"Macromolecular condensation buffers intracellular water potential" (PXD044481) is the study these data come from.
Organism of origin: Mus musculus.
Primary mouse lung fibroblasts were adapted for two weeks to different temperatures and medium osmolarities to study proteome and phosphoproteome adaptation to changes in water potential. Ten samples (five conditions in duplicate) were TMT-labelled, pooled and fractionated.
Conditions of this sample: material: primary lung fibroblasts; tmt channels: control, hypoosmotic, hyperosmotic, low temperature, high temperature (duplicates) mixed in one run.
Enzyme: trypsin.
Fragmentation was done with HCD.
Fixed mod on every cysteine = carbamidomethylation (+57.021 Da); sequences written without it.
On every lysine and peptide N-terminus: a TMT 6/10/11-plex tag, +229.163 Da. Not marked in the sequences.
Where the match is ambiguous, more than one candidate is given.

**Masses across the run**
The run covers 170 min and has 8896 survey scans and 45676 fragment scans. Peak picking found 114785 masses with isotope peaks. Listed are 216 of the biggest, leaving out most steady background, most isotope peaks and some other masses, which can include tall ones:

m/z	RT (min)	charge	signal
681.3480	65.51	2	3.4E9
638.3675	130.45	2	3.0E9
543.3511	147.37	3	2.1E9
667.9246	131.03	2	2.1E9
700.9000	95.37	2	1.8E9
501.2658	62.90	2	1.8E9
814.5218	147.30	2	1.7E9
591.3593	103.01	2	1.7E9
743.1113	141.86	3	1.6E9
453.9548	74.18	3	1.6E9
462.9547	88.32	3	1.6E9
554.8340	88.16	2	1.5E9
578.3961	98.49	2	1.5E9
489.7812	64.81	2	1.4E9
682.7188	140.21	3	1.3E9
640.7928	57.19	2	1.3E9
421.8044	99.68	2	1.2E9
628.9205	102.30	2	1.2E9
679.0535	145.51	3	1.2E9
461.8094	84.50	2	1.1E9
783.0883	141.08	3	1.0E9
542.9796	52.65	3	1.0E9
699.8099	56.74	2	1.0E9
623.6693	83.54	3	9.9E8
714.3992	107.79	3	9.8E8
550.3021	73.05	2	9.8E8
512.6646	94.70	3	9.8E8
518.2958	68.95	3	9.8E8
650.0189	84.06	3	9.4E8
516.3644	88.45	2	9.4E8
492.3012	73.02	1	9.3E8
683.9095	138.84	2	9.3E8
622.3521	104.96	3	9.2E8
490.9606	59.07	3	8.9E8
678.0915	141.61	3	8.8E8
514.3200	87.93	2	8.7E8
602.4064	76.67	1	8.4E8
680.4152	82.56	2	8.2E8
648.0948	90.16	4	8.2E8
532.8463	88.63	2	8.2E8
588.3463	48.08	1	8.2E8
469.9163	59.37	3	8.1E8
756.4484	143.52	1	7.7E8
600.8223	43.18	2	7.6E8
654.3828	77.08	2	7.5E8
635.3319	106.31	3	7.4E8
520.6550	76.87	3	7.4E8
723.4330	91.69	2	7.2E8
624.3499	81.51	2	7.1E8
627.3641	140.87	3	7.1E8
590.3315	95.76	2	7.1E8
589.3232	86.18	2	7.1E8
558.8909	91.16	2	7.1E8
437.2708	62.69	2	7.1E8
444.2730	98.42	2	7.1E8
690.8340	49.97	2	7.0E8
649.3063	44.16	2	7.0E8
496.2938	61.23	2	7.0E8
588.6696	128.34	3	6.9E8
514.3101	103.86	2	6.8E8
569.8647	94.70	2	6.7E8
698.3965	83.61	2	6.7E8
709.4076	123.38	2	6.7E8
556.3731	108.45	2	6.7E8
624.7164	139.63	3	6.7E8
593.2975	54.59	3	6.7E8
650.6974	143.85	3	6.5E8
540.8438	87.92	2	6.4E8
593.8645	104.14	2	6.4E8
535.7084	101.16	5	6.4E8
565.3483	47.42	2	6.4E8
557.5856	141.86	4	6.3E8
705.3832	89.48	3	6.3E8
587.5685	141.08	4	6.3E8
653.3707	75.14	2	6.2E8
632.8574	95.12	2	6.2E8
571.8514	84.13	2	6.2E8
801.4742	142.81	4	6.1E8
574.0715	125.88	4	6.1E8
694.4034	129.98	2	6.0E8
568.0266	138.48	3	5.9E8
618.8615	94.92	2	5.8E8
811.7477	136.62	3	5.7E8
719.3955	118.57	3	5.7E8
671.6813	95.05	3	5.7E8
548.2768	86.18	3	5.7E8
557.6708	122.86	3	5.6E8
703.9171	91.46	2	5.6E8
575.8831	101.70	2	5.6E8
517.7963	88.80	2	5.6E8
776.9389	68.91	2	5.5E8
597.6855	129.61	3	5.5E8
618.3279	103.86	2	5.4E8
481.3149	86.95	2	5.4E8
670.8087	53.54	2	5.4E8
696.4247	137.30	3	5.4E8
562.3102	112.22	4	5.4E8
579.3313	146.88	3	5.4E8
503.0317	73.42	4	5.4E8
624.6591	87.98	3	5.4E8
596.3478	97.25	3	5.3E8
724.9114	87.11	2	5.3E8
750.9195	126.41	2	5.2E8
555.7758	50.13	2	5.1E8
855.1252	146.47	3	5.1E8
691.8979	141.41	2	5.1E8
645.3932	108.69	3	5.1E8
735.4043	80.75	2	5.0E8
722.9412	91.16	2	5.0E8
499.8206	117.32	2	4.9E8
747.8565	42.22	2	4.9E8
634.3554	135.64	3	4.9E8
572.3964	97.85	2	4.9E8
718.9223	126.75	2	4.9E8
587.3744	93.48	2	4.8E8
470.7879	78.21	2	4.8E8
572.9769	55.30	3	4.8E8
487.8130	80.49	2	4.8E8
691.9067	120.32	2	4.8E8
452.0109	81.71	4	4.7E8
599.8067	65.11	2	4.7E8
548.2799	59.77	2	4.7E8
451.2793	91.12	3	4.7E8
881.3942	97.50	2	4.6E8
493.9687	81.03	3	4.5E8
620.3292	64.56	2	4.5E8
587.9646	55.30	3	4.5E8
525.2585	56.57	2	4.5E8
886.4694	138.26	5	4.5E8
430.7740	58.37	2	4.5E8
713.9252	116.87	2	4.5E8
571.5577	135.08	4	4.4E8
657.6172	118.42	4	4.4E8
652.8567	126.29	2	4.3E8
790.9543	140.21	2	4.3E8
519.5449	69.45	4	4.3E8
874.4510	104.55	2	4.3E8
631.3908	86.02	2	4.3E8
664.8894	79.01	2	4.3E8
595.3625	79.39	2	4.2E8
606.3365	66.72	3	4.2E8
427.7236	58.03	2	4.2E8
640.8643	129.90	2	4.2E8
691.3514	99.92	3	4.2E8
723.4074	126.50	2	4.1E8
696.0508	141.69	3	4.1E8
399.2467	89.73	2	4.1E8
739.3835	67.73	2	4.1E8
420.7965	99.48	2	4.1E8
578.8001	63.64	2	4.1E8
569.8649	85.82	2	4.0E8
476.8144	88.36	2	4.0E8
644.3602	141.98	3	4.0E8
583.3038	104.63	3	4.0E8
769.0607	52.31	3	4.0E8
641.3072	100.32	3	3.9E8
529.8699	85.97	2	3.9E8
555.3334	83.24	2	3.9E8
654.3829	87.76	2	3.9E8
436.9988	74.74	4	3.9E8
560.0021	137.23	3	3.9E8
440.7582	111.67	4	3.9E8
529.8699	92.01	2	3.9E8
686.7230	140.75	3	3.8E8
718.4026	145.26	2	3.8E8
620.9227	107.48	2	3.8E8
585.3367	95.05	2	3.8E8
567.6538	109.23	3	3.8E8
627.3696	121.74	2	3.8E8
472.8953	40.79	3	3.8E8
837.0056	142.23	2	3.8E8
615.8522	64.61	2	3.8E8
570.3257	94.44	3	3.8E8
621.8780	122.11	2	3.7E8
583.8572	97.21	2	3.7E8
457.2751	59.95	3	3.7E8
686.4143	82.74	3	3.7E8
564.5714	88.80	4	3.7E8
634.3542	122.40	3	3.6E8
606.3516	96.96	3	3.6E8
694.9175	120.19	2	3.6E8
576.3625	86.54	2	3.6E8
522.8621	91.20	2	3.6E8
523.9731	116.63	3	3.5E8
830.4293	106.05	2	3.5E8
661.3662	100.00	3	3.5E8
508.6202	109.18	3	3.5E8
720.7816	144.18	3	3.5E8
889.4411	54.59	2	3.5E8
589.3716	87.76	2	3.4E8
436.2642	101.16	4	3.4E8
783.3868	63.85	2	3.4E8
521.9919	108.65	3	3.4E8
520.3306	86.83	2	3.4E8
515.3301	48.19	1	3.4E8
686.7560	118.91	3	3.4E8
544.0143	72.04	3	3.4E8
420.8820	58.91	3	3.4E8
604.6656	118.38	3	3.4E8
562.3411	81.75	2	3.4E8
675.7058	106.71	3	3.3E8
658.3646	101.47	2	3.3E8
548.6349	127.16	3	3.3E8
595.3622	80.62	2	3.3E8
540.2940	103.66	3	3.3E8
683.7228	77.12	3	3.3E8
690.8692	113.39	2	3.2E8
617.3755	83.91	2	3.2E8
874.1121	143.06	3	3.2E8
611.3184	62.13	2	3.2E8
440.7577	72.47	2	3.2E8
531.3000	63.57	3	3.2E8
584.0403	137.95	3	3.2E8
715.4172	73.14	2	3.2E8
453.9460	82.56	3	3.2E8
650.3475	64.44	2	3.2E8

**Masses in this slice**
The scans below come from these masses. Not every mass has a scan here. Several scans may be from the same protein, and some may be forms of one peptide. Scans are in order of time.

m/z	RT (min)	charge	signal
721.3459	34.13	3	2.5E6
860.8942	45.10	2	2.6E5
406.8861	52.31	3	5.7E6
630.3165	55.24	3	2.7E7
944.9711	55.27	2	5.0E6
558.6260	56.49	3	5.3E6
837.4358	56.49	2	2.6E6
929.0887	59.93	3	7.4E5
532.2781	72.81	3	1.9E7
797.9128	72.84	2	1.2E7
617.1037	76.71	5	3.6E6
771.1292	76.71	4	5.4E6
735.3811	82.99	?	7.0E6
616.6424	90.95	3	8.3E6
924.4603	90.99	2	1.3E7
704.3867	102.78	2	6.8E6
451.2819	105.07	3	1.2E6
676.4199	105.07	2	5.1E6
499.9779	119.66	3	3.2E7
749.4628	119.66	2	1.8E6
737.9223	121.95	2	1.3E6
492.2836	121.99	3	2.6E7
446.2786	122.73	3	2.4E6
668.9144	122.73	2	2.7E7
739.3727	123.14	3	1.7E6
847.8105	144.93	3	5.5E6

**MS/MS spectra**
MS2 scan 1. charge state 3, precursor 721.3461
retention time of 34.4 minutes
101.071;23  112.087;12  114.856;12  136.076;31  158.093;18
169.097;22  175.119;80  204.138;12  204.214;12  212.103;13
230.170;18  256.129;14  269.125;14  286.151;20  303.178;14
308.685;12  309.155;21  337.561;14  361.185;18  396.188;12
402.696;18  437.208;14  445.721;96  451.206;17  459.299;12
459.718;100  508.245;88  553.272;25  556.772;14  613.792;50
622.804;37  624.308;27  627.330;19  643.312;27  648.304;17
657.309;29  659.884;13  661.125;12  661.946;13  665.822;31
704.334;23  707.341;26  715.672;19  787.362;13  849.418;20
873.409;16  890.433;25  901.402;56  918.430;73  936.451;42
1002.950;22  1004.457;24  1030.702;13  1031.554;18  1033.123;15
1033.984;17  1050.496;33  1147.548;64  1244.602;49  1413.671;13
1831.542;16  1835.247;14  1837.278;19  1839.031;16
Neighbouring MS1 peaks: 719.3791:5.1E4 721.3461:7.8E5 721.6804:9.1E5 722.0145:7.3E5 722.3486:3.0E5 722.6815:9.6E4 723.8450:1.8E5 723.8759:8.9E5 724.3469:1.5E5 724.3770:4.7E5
Fragment matches:
ion	m/z
imm. Q	101.071
imm. R-NH3	112.087
imm. Y	136.076
y1-NH3	158.093
internal-PA	169.097
y1	175.119
internal-NP	212.103
tag ion	230.170
internal-PAS	256.129
y2-NH3	286.151
y2	303.178
internal-NPP	309.155
y6++	361.185
internal-PPNS	396.188
b4++	402.696
b5-NH3++	451.206
b5++	459.718
b6++	508.245
y4	553.272
b7++	556.772
b8++	613.792
y11++	622.804
y5	624.308
b3-NH3	627.330
b9-H2O++	648.304
b9++	657.309
y6-NH3	704.334
precursor-NH3+++	715.672
b4-NH3	787.362
y7	849.418
a5	890.433
b5-NH3	901.402
b5	918.430
y8	936.451
y9	1050.496
y10	1147.548
y11	1244.602
Top hit: ERECNPPNSQPASYQR (confidence 0.99)
Protein: Peptidyl-prolyl cis-trans isomerase G (Ppig, A2AR02)

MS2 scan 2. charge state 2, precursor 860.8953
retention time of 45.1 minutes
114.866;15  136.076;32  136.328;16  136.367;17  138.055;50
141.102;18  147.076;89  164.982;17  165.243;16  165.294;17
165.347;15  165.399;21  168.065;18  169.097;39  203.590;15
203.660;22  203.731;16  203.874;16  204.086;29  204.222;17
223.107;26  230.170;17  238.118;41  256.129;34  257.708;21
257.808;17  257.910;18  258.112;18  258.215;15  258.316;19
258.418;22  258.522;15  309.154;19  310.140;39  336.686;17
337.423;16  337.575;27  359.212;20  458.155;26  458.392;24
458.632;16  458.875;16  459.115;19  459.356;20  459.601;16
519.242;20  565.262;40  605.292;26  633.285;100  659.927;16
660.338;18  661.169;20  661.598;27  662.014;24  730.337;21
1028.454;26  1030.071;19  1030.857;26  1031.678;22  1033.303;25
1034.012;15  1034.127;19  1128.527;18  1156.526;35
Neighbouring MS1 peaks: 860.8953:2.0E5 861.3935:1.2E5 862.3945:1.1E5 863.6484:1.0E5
Fragment matches:
ion	m/z
imm. Y	136.076
y1	147.076
tag ion	230.170
internal-PAS-H2O	238.118
internal-PAS	256.129
internal-NPP	309.154
y2	310.140
b1	359.212
b2	519.242
y5	565.262
a3	605.292
b3	633.285
b4	730.337
a8	1128.527
b8	1156.526
Top hit: ECNPPNSQPASYQ (confidence 0.99)
Protein: Peptidyl-prolyl cis-trans isomerase G (Ppig, A2AR02)

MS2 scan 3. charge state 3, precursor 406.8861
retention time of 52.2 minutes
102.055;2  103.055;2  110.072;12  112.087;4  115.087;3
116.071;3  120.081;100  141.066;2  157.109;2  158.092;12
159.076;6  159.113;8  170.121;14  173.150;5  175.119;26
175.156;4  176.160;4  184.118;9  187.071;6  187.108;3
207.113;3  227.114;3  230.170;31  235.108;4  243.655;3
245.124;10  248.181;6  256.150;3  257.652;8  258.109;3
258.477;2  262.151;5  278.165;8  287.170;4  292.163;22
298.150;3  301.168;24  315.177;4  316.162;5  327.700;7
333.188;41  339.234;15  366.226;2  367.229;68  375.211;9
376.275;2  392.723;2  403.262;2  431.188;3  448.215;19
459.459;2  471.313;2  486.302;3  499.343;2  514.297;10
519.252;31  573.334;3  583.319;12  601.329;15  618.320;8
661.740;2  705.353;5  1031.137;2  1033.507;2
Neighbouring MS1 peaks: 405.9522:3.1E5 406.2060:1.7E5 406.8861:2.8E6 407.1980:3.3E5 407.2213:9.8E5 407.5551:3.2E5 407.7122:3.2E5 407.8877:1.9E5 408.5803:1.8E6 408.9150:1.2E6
Fragment matches:
ion	m/z
imm. H	110.072
imm. R-NH3	112.087
imm. F	120.081
internal-AS-H2O	141.066
y1-H2O	157.109
y1-NH3	158.092
internal-AS	159.076
internal-SV-CO	159.113
y1	175.119
b1++	184.118
internal-AD	187.071
internal-SV	187.108
internal-FS-CO	207.113
tag ion	230.170
internal-FS	235.108
y2-NH3	245.124
b2++	257.652
internal-ADA	258.109
y2	262.151
b3-H2O++	292.163
b3++	301.168
y3-H2O	315.177
y3-NH3	316.162
y3	333.188
a1	339.234
b1	367.229
y4-NH3	431.188
y4	448.215
a2	486.302
b2	514.297
y5	519.252
a3	573.334
b3-H2O	583.319
b3	601.329
y6	618.320
y7	705.353
Top hit: HFSVADASR (confidence 0.99)
Protein: Ubiquitin-like protein 4A (Ubl4a, P21126)

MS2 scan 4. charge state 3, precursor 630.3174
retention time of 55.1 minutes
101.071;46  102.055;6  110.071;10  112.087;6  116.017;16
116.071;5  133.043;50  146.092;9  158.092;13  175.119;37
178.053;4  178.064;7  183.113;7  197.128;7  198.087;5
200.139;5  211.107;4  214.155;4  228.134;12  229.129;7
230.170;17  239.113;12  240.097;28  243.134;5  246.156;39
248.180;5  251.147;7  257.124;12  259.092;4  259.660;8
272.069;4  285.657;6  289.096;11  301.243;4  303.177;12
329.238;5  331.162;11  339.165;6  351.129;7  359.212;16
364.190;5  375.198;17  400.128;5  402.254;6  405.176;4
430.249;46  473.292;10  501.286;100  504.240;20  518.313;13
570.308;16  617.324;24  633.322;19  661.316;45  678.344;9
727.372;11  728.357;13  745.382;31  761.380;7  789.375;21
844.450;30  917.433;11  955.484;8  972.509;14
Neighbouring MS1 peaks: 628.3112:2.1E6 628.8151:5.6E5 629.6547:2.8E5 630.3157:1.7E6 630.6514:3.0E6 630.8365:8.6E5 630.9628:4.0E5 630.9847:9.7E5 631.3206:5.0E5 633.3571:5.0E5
Fragment matches:
ion	m/z
imm. Q	101.071
imm. E	102.055
imm. R-NH3	112.087
imm. C(cam)	133.043
y1-NH3	158.092
y1	175.119
internal-QV-CO	200.139
internal-QV	228.134
y2-NH3	229.129
tag ion	230.170
internal-IE	243.134
y2	246.156
internal-QQ	257.124
internal-EE	259.092
internal-CQ	289.096
b1	359.212
y6-H2O++	364.190
y3	375.198
a2	402.254
b2	430.249
a3	473.292
b3	501.286
y4	504.240
y5	617.324
a4	633.322
b4	661.316
y6-H2O	727.372
y6-NH3	728.357
y6	745.382
a5	761.380
b5	789.375
y7	844.450
b6	917.433
y8-NH3	955.484
y8	972.509
Top hit: EAACQQQVQIEEAR (confidence 0.99)
Protein: Agrin (Agrn, A2ASQ1)

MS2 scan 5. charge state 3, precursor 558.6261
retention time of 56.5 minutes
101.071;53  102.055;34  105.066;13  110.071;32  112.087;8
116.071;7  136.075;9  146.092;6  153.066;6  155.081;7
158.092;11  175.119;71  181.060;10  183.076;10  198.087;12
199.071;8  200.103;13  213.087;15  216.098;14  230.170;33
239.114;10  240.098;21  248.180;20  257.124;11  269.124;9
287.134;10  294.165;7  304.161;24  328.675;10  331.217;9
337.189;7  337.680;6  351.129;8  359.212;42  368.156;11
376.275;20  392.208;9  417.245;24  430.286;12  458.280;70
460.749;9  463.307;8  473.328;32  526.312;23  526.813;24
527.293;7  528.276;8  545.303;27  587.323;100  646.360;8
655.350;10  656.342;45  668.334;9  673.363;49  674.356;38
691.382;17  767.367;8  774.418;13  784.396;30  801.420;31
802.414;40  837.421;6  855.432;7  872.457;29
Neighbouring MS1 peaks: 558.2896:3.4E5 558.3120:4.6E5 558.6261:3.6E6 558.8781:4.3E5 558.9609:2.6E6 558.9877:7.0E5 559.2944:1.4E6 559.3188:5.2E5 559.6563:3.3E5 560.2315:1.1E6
Fragment matches:
ion	m/z
imm. Q	101.071
imm. E	102.055
imm. R-NH3	112.087
y1-NH3	158.092
y1	175.119
internal-SQ-H2O	198.087
internal-QA	200.103
internal-SQ	216.098
tag ion	230.170
internal-QQ	257.124
y2-NH3	287.134
y2	304.161
a1	331.217
y5++	337.189
b1	359.212
y6-H2O++	392.208
y3	417.245
a2	430.286
b2	458.280
y4-H2O	527.293
y4-NH3	528.276
y4	545.303
b3	587.323
a4	646.360
y5-H2O	655.350
b4-H2O	656.342
y5	673.363
b4	674.356
a5	774.418
b5-H2O	784.396
y6	801.420
b5	802.414
b6-H2O	855.432
y7	872.457
Top hit: EVESQAQQQLER (confidence 0.99)
Protein: Voltage-dependent L-type calcium channel subunit beta-3 (Cacnb3, P54285)

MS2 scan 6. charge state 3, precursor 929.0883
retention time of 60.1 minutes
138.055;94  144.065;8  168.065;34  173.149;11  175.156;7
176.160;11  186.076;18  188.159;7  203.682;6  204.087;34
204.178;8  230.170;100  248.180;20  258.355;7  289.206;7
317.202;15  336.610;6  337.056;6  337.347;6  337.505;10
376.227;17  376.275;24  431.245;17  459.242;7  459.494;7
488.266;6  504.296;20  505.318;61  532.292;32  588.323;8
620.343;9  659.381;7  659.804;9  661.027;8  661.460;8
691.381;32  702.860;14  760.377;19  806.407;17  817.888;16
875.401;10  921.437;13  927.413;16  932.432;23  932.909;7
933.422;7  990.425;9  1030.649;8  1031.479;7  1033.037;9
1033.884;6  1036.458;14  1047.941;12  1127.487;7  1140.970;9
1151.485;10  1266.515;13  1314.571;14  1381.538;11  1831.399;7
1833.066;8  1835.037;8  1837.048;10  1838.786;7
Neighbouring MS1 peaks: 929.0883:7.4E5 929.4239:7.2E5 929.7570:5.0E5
Fragment matches:
ion	m/z
tag ion	230.170
a1	289.206
b1	317.202
y1	376.275
b2	431.245
a3	504.296
y2	505.318
b3	532.292
y3	620.343
y4	691.381
b9++	702.860
b5	760.377
y5	806.407
b11++	817.888
b12++	875.401
y6	921.437
y12++	927.413
b7	932.432
b13++	932.909
b14++	990.425
y7	1036.458
b15++	1047.941
y16++	1127.487
b17++	1140.970
y8	1151.485
y9	1266.515
y10	1381.538
Top hit: SNTPMGDKDDDDDDDADEK (confidence 0.99)
Protein: E3 ubiquitin-protein ligase UBR4 (Ubr4, A2AN08)

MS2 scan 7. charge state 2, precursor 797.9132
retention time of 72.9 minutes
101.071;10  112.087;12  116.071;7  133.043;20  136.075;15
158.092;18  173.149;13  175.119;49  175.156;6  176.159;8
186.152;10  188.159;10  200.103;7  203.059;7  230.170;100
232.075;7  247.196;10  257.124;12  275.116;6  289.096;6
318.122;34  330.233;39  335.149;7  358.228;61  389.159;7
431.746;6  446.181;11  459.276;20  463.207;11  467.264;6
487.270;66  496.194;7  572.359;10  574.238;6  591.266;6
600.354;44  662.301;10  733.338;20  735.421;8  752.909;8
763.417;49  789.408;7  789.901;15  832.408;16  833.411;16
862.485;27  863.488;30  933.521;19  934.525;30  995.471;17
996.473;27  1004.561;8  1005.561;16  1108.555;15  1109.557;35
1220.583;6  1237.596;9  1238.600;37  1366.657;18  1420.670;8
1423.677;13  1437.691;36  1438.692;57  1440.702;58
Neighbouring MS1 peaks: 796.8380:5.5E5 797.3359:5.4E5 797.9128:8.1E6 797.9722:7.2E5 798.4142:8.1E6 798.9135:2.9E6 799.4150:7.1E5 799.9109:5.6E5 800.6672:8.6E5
Fragment matches:
ion	m/z
imm. Q	101.071
imm. R-NH3	112.087
imm. C(cam)	133.043
imm. Y	136.075
y1-NH3	158.092
y1	175.119
internal-AQ	200.103
tag ion	230.170
internal-AC	232.075
internal-AQG	257.124
internal-GAC	289.096
y2-NH3	318.122
a1	330.233
y2	335.149
b1	358.228
y3-NH3	389.159
y4-NH3	446.181
a2	459.276
y4	463.207
b2	487.270
a3	572.359
y5-NH3	574.238
y5	591.266
b3	600.354
y6	662.301
y7	733.338
a4	735.421
b4	763.417
y8	832.408
y8 13C	833.411
b5	862.485
b5 13C	863.488
b6	933.521
y9	995.471
b7	1004.561
y10	1108.555
y11	1237.596
Top hit: QELYVAAQGACR (confidence 0.99)
Protein: Agrin (Agrn, A2ASQ1)

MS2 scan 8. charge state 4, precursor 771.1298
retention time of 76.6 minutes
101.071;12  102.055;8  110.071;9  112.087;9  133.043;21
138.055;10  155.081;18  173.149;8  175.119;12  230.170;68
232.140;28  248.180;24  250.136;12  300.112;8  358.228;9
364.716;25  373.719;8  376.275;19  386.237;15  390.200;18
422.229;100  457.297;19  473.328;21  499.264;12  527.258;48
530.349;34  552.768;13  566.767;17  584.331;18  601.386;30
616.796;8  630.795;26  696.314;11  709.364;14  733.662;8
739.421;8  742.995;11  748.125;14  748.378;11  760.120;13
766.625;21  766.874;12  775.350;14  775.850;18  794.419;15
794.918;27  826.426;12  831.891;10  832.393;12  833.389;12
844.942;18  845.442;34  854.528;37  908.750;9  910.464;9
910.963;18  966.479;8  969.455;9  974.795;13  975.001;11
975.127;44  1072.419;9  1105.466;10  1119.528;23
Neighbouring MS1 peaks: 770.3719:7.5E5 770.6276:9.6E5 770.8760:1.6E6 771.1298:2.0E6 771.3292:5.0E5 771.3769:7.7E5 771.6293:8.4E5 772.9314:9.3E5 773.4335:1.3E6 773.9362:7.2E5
Fragment matches:
ion	m/z
imm. Q	101.071
imm. E	102.055
imm. R-NH3	112.087
imm. C(cam)	133.043
tag ion	230.170
b2	358.228
b5++	364.716
y1	376.275
b6++	422.229
b3	457.297
y2	473.328
y3	530.349
b8++	566.767
y4	601.386
b9++	630.795
b10++	696.314
y11++	709.364
b12++	775.350
b12++ 13C	775.850
y13++	794.419
y13++ 13C	794.918
b6-NH3	826.426
b13++	831.891
b13++ 13C	832.393
y14++	844.942
y14++ 13C	845.442
y7	854.528
y15++	910.464
y15++ 13C	910.963
Top hit: GAVRDDCEQMTGLCSCRPGVAGPK isolated at M+2 (confidence 0.99)
Protein: Agrin (Agrn, A2ASQ1)

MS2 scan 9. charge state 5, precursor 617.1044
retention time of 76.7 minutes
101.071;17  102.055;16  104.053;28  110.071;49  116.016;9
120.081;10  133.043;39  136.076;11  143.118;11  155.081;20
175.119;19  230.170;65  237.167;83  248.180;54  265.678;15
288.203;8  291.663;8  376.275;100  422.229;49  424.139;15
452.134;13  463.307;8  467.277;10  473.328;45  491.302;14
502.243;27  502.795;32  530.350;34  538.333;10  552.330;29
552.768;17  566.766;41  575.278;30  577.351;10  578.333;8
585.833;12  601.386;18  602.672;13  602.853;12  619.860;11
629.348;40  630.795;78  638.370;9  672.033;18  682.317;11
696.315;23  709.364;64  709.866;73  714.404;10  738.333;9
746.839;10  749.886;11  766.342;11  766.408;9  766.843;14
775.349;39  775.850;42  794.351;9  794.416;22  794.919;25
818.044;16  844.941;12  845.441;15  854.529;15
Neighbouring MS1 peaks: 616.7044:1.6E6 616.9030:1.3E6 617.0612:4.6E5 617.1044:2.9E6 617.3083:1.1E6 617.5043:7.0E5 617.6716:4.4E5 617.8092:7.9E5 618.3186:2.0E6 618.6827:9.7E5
Fragment matches:
ion	m/z
imm. Q	101.071
imm. E	102.055
imm. M	104.053
imm. C(cam)	133.043
internal-PG	155.081
tag ion	230.170
y2++	237.167
y3++	265.678
y1	376.275
b6++	422.229
y2	473.328
b7++	502.243
y3	530.350
b8++	566.766
y9++	585.833
y4	601.386
y10++	629.348
b9++	630.795
b10++	696.315
y11++	709.364
y11++ 13C	709.866
b11++	746.839
b12-H2O++	766.342
b12-NH3++	766.843
b12++	775.349
b12++ 13C	775.850
y13++	794.416
y13++ 13C	794.919
y14++	844.941
y14++ 13C	845.441
y7	854.529
Top hit: GAVRDDCEQMTGLCSCRPGVAGPK isolated at M+2 (confidence 0.99)
Protein: Agrin (Agrn, A2ASQ1)

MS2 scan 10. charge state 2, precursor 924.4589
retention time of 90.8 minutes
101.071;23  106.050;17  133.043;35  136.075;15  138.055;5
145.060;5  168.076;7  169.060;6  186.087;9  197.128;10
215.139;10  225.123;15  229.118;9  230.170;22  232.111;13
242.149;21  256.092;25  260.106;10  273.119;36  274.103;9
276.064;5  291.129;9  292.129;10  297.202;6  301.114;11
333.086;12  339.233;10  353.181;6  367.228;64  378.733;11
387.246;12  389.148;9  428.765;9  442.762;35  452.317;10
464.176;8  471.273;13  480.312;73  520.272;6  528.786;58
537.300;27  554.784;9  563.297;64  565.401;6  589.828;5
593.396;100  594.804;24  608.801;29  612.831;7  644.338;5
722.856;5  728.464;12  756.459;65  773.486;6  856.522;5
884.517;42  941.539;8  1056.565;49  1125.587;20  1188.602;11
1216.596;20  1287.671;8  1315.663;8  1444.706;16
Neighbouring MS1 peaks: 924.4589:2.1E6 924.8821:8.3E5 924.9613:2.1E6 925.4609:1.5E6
Fragment matches:
ion	m/z
imm. Q	101.071
y1	106.050
imm. C(cam)	133.043
imm. Y	136.075
y2-H2O	145.060
internal-QG	186.087
internal-VE	229.118
tag ion	230.170
internal-CV-CO	232.111
internal-LQ	242.149
internal-CV	260.106
y3-H2O	273.119
y3-NH3	274.103
internal-DC	276.064
y3	291.129
internal-YQ	292.129
internal-QGD	301.114
internal-GDC	333.086
a1	339.233
b1	367.228
internal-CVE	389.148
a2	452.317
internal-YQGD	464.176
b2	480.312
b7-NH3++	520.272
b7++	528.786
a3	565.401
b3	593.396
b8++	608.801
b10++	722.856
a4	728.464
b4	756.459
a5	856.522
b5	884.517
b6	941.539
b7	1056.565
a8	1188.602
b8	1216.596
a9	1287.671
b9	1315.663
b10	1444.706
Top hit: HILYQGDCVELQGS (confidence 0.99)
Protein: 7-methylguanosine phosphate-specific 5'-nucleotidase (Nt5c3b, Q3UFY7)

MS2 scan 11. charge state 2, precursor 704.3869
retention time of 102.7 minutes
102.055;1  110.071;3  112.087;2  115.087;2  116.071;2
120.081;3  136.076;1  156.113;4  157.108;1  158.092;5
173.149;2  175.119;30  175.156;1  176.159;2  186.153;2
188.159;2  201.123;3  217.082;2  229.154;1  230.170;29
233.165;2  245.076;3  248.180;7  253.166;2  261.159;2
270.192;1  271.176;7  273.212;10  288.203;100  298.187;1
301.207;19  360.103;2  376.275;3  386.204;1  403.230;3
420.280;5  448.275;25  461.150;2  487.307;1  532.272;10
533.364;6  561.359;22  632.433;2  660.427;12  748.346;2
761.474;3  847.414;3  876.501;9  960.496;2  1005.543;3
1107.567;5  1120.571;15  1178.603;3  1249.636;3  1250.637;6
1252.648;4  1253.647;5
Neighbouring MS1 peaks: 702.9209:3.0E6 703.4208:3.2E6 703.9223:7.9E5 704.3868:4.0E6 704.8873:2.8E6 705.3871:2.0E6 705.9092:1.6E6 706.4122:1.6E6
Fragment matches:
ion	m/z
imm. E	102.055
imm. R-NH3	112.087
imm. F	120.081
y1-H2O	157.108
y1-NH3	158.092
y1	175.119
internal-VT	201.123
internal-TD	217.082
tag ion	230.170
internal-FI-CO	233.165
internal-DE	245.076
internal-FI	261.159
y2-H2O	270.192
y2-NH3	271.176
a1	273.212
y2	288.203
b1	301.207
internal-DED	360.103
y3-NH3	386.204
y3	403.230
a2	420.280
b2	448.275
internal-TDED	461.150
y4	532.272
a3	533.364
b3	561.359
a4	632.433
b4	660.427
y6	748.346
b5	761.474
y7	847.414
b6	876.501
y8	960.496
b7	1005.543
y9	1107.567
b8	1120.571
Top hit: AFIVTDEDIR (confidence 0.99)
Protein: Methyl-CpG-binding domain protein 2 (Mbd2, Q9Z2E1)

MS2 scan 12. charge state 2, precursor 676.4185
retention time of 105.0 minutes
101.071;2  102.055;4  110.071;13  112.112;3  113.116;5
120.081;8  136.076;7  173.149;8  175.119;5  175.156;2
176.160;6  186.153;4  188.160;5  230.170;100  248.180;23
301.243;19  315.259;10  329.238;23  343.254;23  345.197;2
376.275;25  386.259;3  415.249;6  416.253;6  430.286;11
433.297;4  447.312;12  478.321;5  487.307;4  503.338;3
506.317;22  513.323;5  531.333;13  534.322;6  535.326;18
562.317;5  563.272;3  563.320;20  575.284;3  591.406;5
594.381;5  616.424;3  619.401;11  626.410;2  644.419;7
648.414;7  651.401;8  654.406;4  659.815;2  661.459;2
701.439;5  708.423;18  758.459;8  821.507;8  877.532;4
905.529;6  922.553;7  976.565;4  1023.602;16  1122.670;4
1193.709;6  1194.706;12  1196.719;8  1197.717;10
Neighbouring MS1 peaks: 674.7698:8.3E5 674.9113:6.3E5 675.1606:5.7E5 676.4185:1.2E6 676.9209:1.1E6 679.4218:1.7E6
Fragment matches:
ion	m/z
imm. F	120.081
tag ion	230.170
a1	301.243
b1	329.238
y1	376.275
b2	430.286
y2	447.312
a3	503.338
b3-H2O	513.323
b3	531.333
y3	594.381
a4	616.424
b4-H2O	626.410
b4	644.419
y4	651.401
b5	701.439
y5	708.423
b6	758.459
y6	821.507
a7	877.532
b7	905.529
y7	922.553
b8	976.565
y8	1023.602
Top hit: VTTLGGFAK (confidence 0.99)
Protein: AT-rich interactive domain-containing protein 2 (Arid2, E9Q7E2)

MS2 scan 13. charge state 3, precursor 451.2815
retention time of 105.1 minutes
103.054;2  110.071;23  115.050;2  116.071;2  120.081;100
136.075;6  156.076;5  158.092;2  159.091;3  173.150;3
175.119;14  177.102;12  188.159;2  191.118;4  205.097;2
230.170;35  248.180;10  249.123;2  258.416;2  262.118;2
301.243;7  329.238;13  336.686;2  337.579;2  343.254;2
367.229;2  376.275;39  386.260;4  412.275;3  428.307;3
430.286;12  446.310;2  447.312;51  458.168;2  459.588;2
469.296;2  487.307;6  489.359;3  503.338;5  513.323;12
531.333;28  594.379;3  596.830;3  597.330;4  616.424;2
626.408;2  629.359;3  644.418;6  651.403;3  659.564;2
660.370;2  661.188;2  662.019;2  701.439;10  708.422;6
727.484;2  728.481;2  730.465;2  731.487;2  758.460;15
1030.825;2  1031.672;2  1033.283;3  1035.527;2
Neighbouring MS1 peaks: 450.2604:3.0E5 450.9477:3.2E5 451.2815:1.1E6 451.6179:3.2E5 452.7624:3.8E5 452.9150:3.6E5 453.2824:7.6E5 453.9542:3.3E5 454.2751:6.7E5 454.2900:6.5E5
The same neutral mass as scan 12, at another charge and at about the same time. Shared peaks include scan 12's b4, b5, b6, y1, y2, y3, y4 and y5.
Fragment matches:
ion	m/z
internal-GG	115.050
imm. F	120.081
internal-GF-CO	177.102
internal-GF	205.097
tag ion	230.170
internal-GGF	262.118
a1	301.243
b1	329.238
y1	376.275
b2-H2O	412.275
b2	430.286
y2	447.312
a3	503.338
b3-H2O	513.323
b3	531.333
y3	594.379
a4	616.424
b4-H2O	626.408
b4	644.418
y4	651.403
b5	701.439
y5	708.422
a6	730.465
b6	758.460
Top hit: VTTLGGFAK (confidence 0.99)
Protein: AT-rich interactive domain-containing protein 2 (Arid2, E9Q7E2)

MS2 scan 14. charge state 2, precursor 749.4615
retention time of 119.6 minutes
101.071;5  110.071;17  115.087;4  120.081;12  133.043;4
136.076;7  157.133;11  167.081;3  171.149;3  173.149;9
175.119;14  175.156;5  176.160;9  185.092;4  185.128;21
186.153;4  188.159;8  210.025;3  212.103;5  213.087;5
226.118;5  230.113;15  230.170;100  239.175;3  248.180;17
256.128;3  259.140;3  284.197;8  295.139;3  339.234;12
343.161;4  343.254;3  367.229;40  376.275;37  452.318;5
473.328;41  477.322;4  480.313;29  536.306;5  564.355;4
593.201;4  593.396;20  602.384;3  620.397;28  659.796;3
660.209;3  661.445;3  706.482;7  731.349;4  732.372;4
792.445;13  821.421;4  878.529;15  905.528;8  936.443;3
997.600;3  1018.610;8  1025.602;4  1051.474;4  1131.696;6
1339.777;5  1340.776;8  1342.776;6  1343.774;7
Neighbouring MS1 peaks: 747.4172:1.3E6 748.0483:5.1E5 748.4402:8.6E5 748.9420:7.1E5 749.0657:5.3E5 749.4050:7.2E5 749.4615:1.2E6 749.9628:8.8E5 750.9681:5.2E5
Fragment matches:
ion	m/z
imm. H	110.071
imm. F	120.081
tag ion	230.170
internal-LLG	284.197
a1	339.234
b1	367.229
y1	376.275
a2	452.318
y2	473.328
b2	480.313
b3	593.396
y3-H2O	602.384
y3	620.397
b4	706.482
y5	792.445
b6	878.529
y6	905.528
a7	997.600
y7	1018.610
b7	1025.602
y8	1131.696
Top hit: HLLLGDFPK (confidence 0.99)
Protein: Lysocardiolipin acyltransferase 1 (Lclat1, Q3UN02)

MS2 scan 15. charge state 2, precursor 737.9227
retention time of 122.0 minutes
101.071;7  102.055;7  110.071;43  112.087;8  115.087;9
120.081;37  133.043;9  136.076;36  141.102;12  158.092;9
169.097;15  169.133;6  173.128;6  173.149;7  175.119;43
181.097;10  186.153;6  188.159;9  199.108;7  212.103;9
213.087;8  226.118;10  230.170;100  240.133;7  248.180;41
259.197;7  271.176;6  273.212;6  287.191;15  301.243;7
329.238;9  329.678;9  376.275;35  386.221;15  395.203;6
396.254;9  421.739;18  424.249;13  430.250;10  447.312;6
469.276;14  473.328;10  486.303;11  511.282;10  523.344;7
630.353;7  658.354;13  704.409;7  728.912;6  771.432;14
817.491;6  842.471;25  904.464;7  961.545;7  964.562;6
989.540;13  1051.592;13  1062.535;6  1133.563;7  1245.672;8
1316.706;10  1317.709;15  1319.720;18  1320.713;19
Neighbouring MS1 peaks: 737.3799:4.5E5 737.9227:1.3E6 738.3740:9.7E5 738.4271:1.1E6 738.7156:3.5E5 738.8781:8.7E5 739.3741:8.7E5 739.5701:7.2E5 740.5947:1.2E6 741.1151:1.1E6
Fragment matches:
ion	m/z
imm. H	110.071
imm. R-NH3	112.087
imm. F	120.081
y1-NH3	158.092
y1	175.119
tag ion	230.170
a1	259.197
y2-NH3	271.176
b1	287.191
b5++	386.221
a2	396.254
b6++	421.739
b2	424.249
y4-NH3	469.276
y4	486.303
b3	511.282
a4	630.353
b4	658.354
y6	704.409
precursor-H2O++	728.912
b5	771.432
y7	817.491
b6	842.471
a7	961.545
y8	964.562
b7	989.540
y9	1051.592
Top hit: GHSFLAFPTLR (confidence 0.99)
Protein: Agrin (Agrn, A2ASQ1)

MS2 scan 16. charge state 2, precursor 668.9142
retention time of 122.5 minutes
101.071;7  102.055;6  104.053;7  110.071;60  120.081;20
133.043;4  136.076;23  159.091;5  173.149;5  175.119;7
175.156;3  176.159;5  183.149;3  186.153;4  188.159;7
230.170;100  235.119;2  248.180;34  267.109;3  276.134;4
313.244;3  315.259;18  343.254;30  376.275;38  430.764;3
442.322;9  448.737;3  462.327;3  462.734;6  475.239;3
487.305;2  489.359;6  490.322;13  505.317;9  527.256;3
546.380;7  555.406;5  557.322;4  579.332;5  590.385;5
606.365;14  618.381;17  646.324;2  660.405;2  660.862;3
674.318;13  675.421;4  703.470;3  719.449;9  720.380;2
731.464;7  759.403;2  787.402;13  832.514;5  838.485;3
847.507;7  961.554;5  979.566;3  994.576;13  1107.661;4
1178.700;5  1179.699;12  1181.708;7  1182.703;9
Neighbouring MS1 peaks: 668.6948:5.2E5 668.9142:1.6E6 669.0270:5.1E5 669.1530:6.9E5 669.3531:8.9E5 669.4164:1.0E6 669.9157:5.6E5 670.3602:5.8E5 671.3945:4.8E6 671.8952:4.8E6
Fragment matches:
ion	m/z
imm. Q	101.071
imm. E	102.055
imm. F	120.081
tag ion	230.170
a1	315.259
b1	343.254
y1	376.275
a2	462.327
y2-H2O	487.305
b2	490.322
y2	505.317
a3	590.385
y3	606.365
b3	618.381
precursor-NH3++	660.405
a4	703.470
y4	719.449
b4	731.464
b5	832.514
y5	847.507
b6	961.554
y6	994.576
Top hit: LFQLTEK (confidence 0.99)
Protein: E3 ubiquitin-protein ligase UBR4 (Ubr4, A2AN08) (or a close relative)

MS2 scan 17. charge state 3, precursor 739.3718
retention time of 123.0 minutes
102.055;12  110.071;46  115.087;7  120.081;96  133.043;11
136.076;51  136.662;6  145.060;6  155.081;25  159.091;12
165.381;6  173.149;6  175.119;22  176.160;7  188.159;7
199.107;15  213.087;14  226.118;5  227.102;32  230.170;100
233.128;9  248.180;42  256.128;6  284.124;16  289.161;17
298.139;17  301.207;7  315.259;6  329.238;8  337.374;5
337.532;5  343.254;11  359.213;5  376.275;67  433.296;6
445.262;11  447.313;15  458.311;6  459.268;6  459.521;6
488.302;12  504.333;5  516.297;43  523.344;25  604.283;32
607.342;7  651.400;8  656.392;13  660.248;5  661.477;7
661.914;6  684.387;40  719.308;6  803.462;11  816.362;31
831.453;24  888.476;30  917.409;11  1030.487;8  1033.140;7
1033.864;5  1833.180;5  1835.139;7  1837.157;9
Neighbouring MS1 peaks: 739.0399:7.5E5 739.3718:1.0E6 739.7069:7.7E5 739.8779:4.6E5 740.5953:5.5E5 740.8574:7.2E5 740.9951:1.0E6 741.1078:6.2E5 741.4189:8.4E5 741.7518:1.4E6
Fragment matches:
ion	m/z
imm. E	102.055
imm. F	120.081
imm. W	159.091
y1	175.119
tag ion	230.170
internal-SAP	256.128
internal-GPE	284.124
y2	289.161
internal-PEA	298.139
b1	301.207
b3	445.262
a4	488.302
b4	516.297
y4	604.283
a6	656.392
b6	684.387
y5	719.308
a7	803.462
y6	816.362
b7	831.453
b8	888.476
y7	917.409
y8	1030.487
Top hit: AGSAPAFGPEALTPDWENR isolated at M+1 (confidence 0.99)
Protein: Proteasome subunit beta type-6 (Psmb6, Q60692)

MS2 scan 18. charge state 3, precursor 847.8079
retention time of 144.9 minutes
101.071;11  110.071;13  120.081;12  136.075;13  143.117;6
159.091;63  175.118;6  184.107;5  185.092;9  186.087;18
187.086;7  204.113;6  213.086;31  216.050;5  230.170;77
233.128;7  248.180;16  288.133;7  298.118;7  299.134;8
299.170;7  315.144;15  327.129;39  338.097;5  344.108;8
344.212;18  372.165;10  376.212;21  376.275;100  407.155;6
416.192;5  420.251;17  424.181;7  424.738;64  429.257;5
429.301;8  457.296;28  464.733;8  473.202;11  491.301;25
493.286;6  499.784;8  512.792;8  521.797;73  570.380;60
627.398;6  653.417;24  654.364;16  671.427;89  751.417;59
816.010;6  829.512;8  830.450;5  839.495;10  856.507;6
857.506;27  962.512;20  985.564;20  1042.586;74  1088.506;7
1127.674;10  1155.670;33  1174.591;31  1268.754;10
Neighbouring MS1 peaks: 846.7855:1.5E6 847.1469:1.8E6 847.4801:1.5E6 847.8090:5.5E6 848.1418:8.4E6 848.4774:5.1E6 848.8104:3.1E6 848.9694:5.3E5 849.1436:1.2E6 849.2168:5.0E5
Fragment matches:
ion	m/z
imm. Q	101.071
imm. Y	136.075
imm. W	159.091
internal-PD-CO	185.092
internal-QG	186.087
internal-PD	213.086
tag ion	230.170
internal-TW	288.133
internal-QGL	299.170
internal-WQ	315.144
internal-PDN	327.129
b1	344.212
internal-WQG	372.165
y4++	376.212
y1	376.275
internal-TWQ	416.192
internal-PDNP	424.181
y5++	424.738
a2	429.301
b2	457.296
internal-PPYD	473.202
y2	491.301
b3	570.380
b4-H2O	653.417
y3	654.364
b4	671.427
y4	751.417
a5	829.512
b5-H2O	839.495
b5	857.506
y6	962.512
b6	985.564
b7	1042.586
a8	1127.674
b8	1155.670
y8	1174.591
b9	1268.754
Top hit: NLLTWQGLIVPDNPPYDK (confidence 0.99)
Protein: Ubiquitin-conjugating enzyme E2 L3 (Ube2l3, P68037)

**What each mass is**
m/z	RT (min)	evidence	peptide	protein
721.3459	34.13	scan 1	ERECNPPNSQPASYQR	Ppig
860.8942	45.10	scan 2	ECNPPNSQPASYQ	Ppig
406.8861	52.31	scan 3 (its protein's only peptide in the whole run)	HFSVADASR	Ubl4a (rests on one peptide)
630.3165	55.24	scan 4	EAACQQQVQIEEAR	Agrn
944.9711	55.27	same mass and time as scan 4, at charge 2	EAACQQQVQIEEAR	Agrn
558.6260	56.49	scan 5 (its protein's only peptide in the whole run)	EVESQAQQQLER	Cacnb3 (rests on one peptide)
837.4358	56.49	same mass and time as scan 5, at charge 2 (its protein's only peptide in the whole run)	EVESQAQQQLER	Cacnb3 (rests on one peptide)
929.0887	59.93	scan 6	SNTPMGDKDDDDDDDADEK	Ubr4
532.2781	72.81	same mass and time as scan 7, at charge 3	QELYVAAQGACR	Agrn
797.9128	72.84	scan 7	QELYVAAQGACR	Agrn
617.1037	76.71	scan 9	GAVRDDCEQMTGLCSCRPGVAGPK isolated at M+2	Agrn
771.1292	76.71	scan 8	GAVRDDCEQMTGLCSCRPGVAGPK isolated at M+2	Agrn
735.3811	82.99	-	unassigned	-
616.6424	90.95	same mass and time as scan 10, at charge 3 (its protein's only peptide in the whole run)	HILYQGDCVELQGS	Nt5c3b (rests on one peptide)
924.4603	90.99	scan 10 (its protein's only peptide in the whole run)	HILYQGDCVELQGS	Nt5c3b (rests on one peptide)
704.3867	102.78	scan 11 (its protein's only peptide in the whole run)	AFIVTDEDIR	Mbd2 (rests on one peptide)
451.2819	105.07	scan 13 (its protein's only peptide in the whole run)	VTTLGGFAK	Arid2 (rests on one peptide)
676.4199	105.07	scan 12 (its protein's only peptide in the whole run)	VTTLGGFAK	Arid2 (rests on one peptide)
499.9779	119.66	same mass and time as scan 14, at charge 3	HLLLGDFPK	Lclat1
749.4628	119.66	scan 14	HLLLGDFPK	Lclat1
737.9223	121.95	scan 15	GHSFLAFPTLR	Agrn
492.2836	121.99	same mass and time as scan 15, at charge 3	GHSFLAFPTLR	Agrn
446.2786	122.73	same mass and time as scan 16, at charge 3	LFQLTEK	Ubr4 (or a close relative)
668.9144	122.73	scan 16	LFQLTEK	Ubr4 (or a close relative)
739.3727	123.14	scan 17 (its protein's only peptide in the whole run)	AGSAPAFGPEALTPDWENR isolated at M+1	Psmb6 (rests on one peptide)
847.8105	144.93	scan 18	NLLTWQGLIVPDNPPYDK	Ube2l3

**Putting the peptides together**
- Scans 1 and 2: 2 peptides of Peptidyl-prolyl cis-trans isomerase G (Ppig, A2AR02). These scans cover residues 305-320 of its 752 residues.
- Scans 4, 7, 8, 9 and 15: 4 peptides of Agrin (Agrn, A2ASQ1). These scans cover residues 542-555, 635-646, 748-771 and 1261-1271 of its 1950 residues.
- Scans 6 and 16: 2 peptides of E3 ubiquitin-protein ligase UBR4 (Ubr4, A2AN08). These scans cover residues 1433-1439 and 2719-2737 of its 5180 residues. 1 of the peptides could also come from a close relative.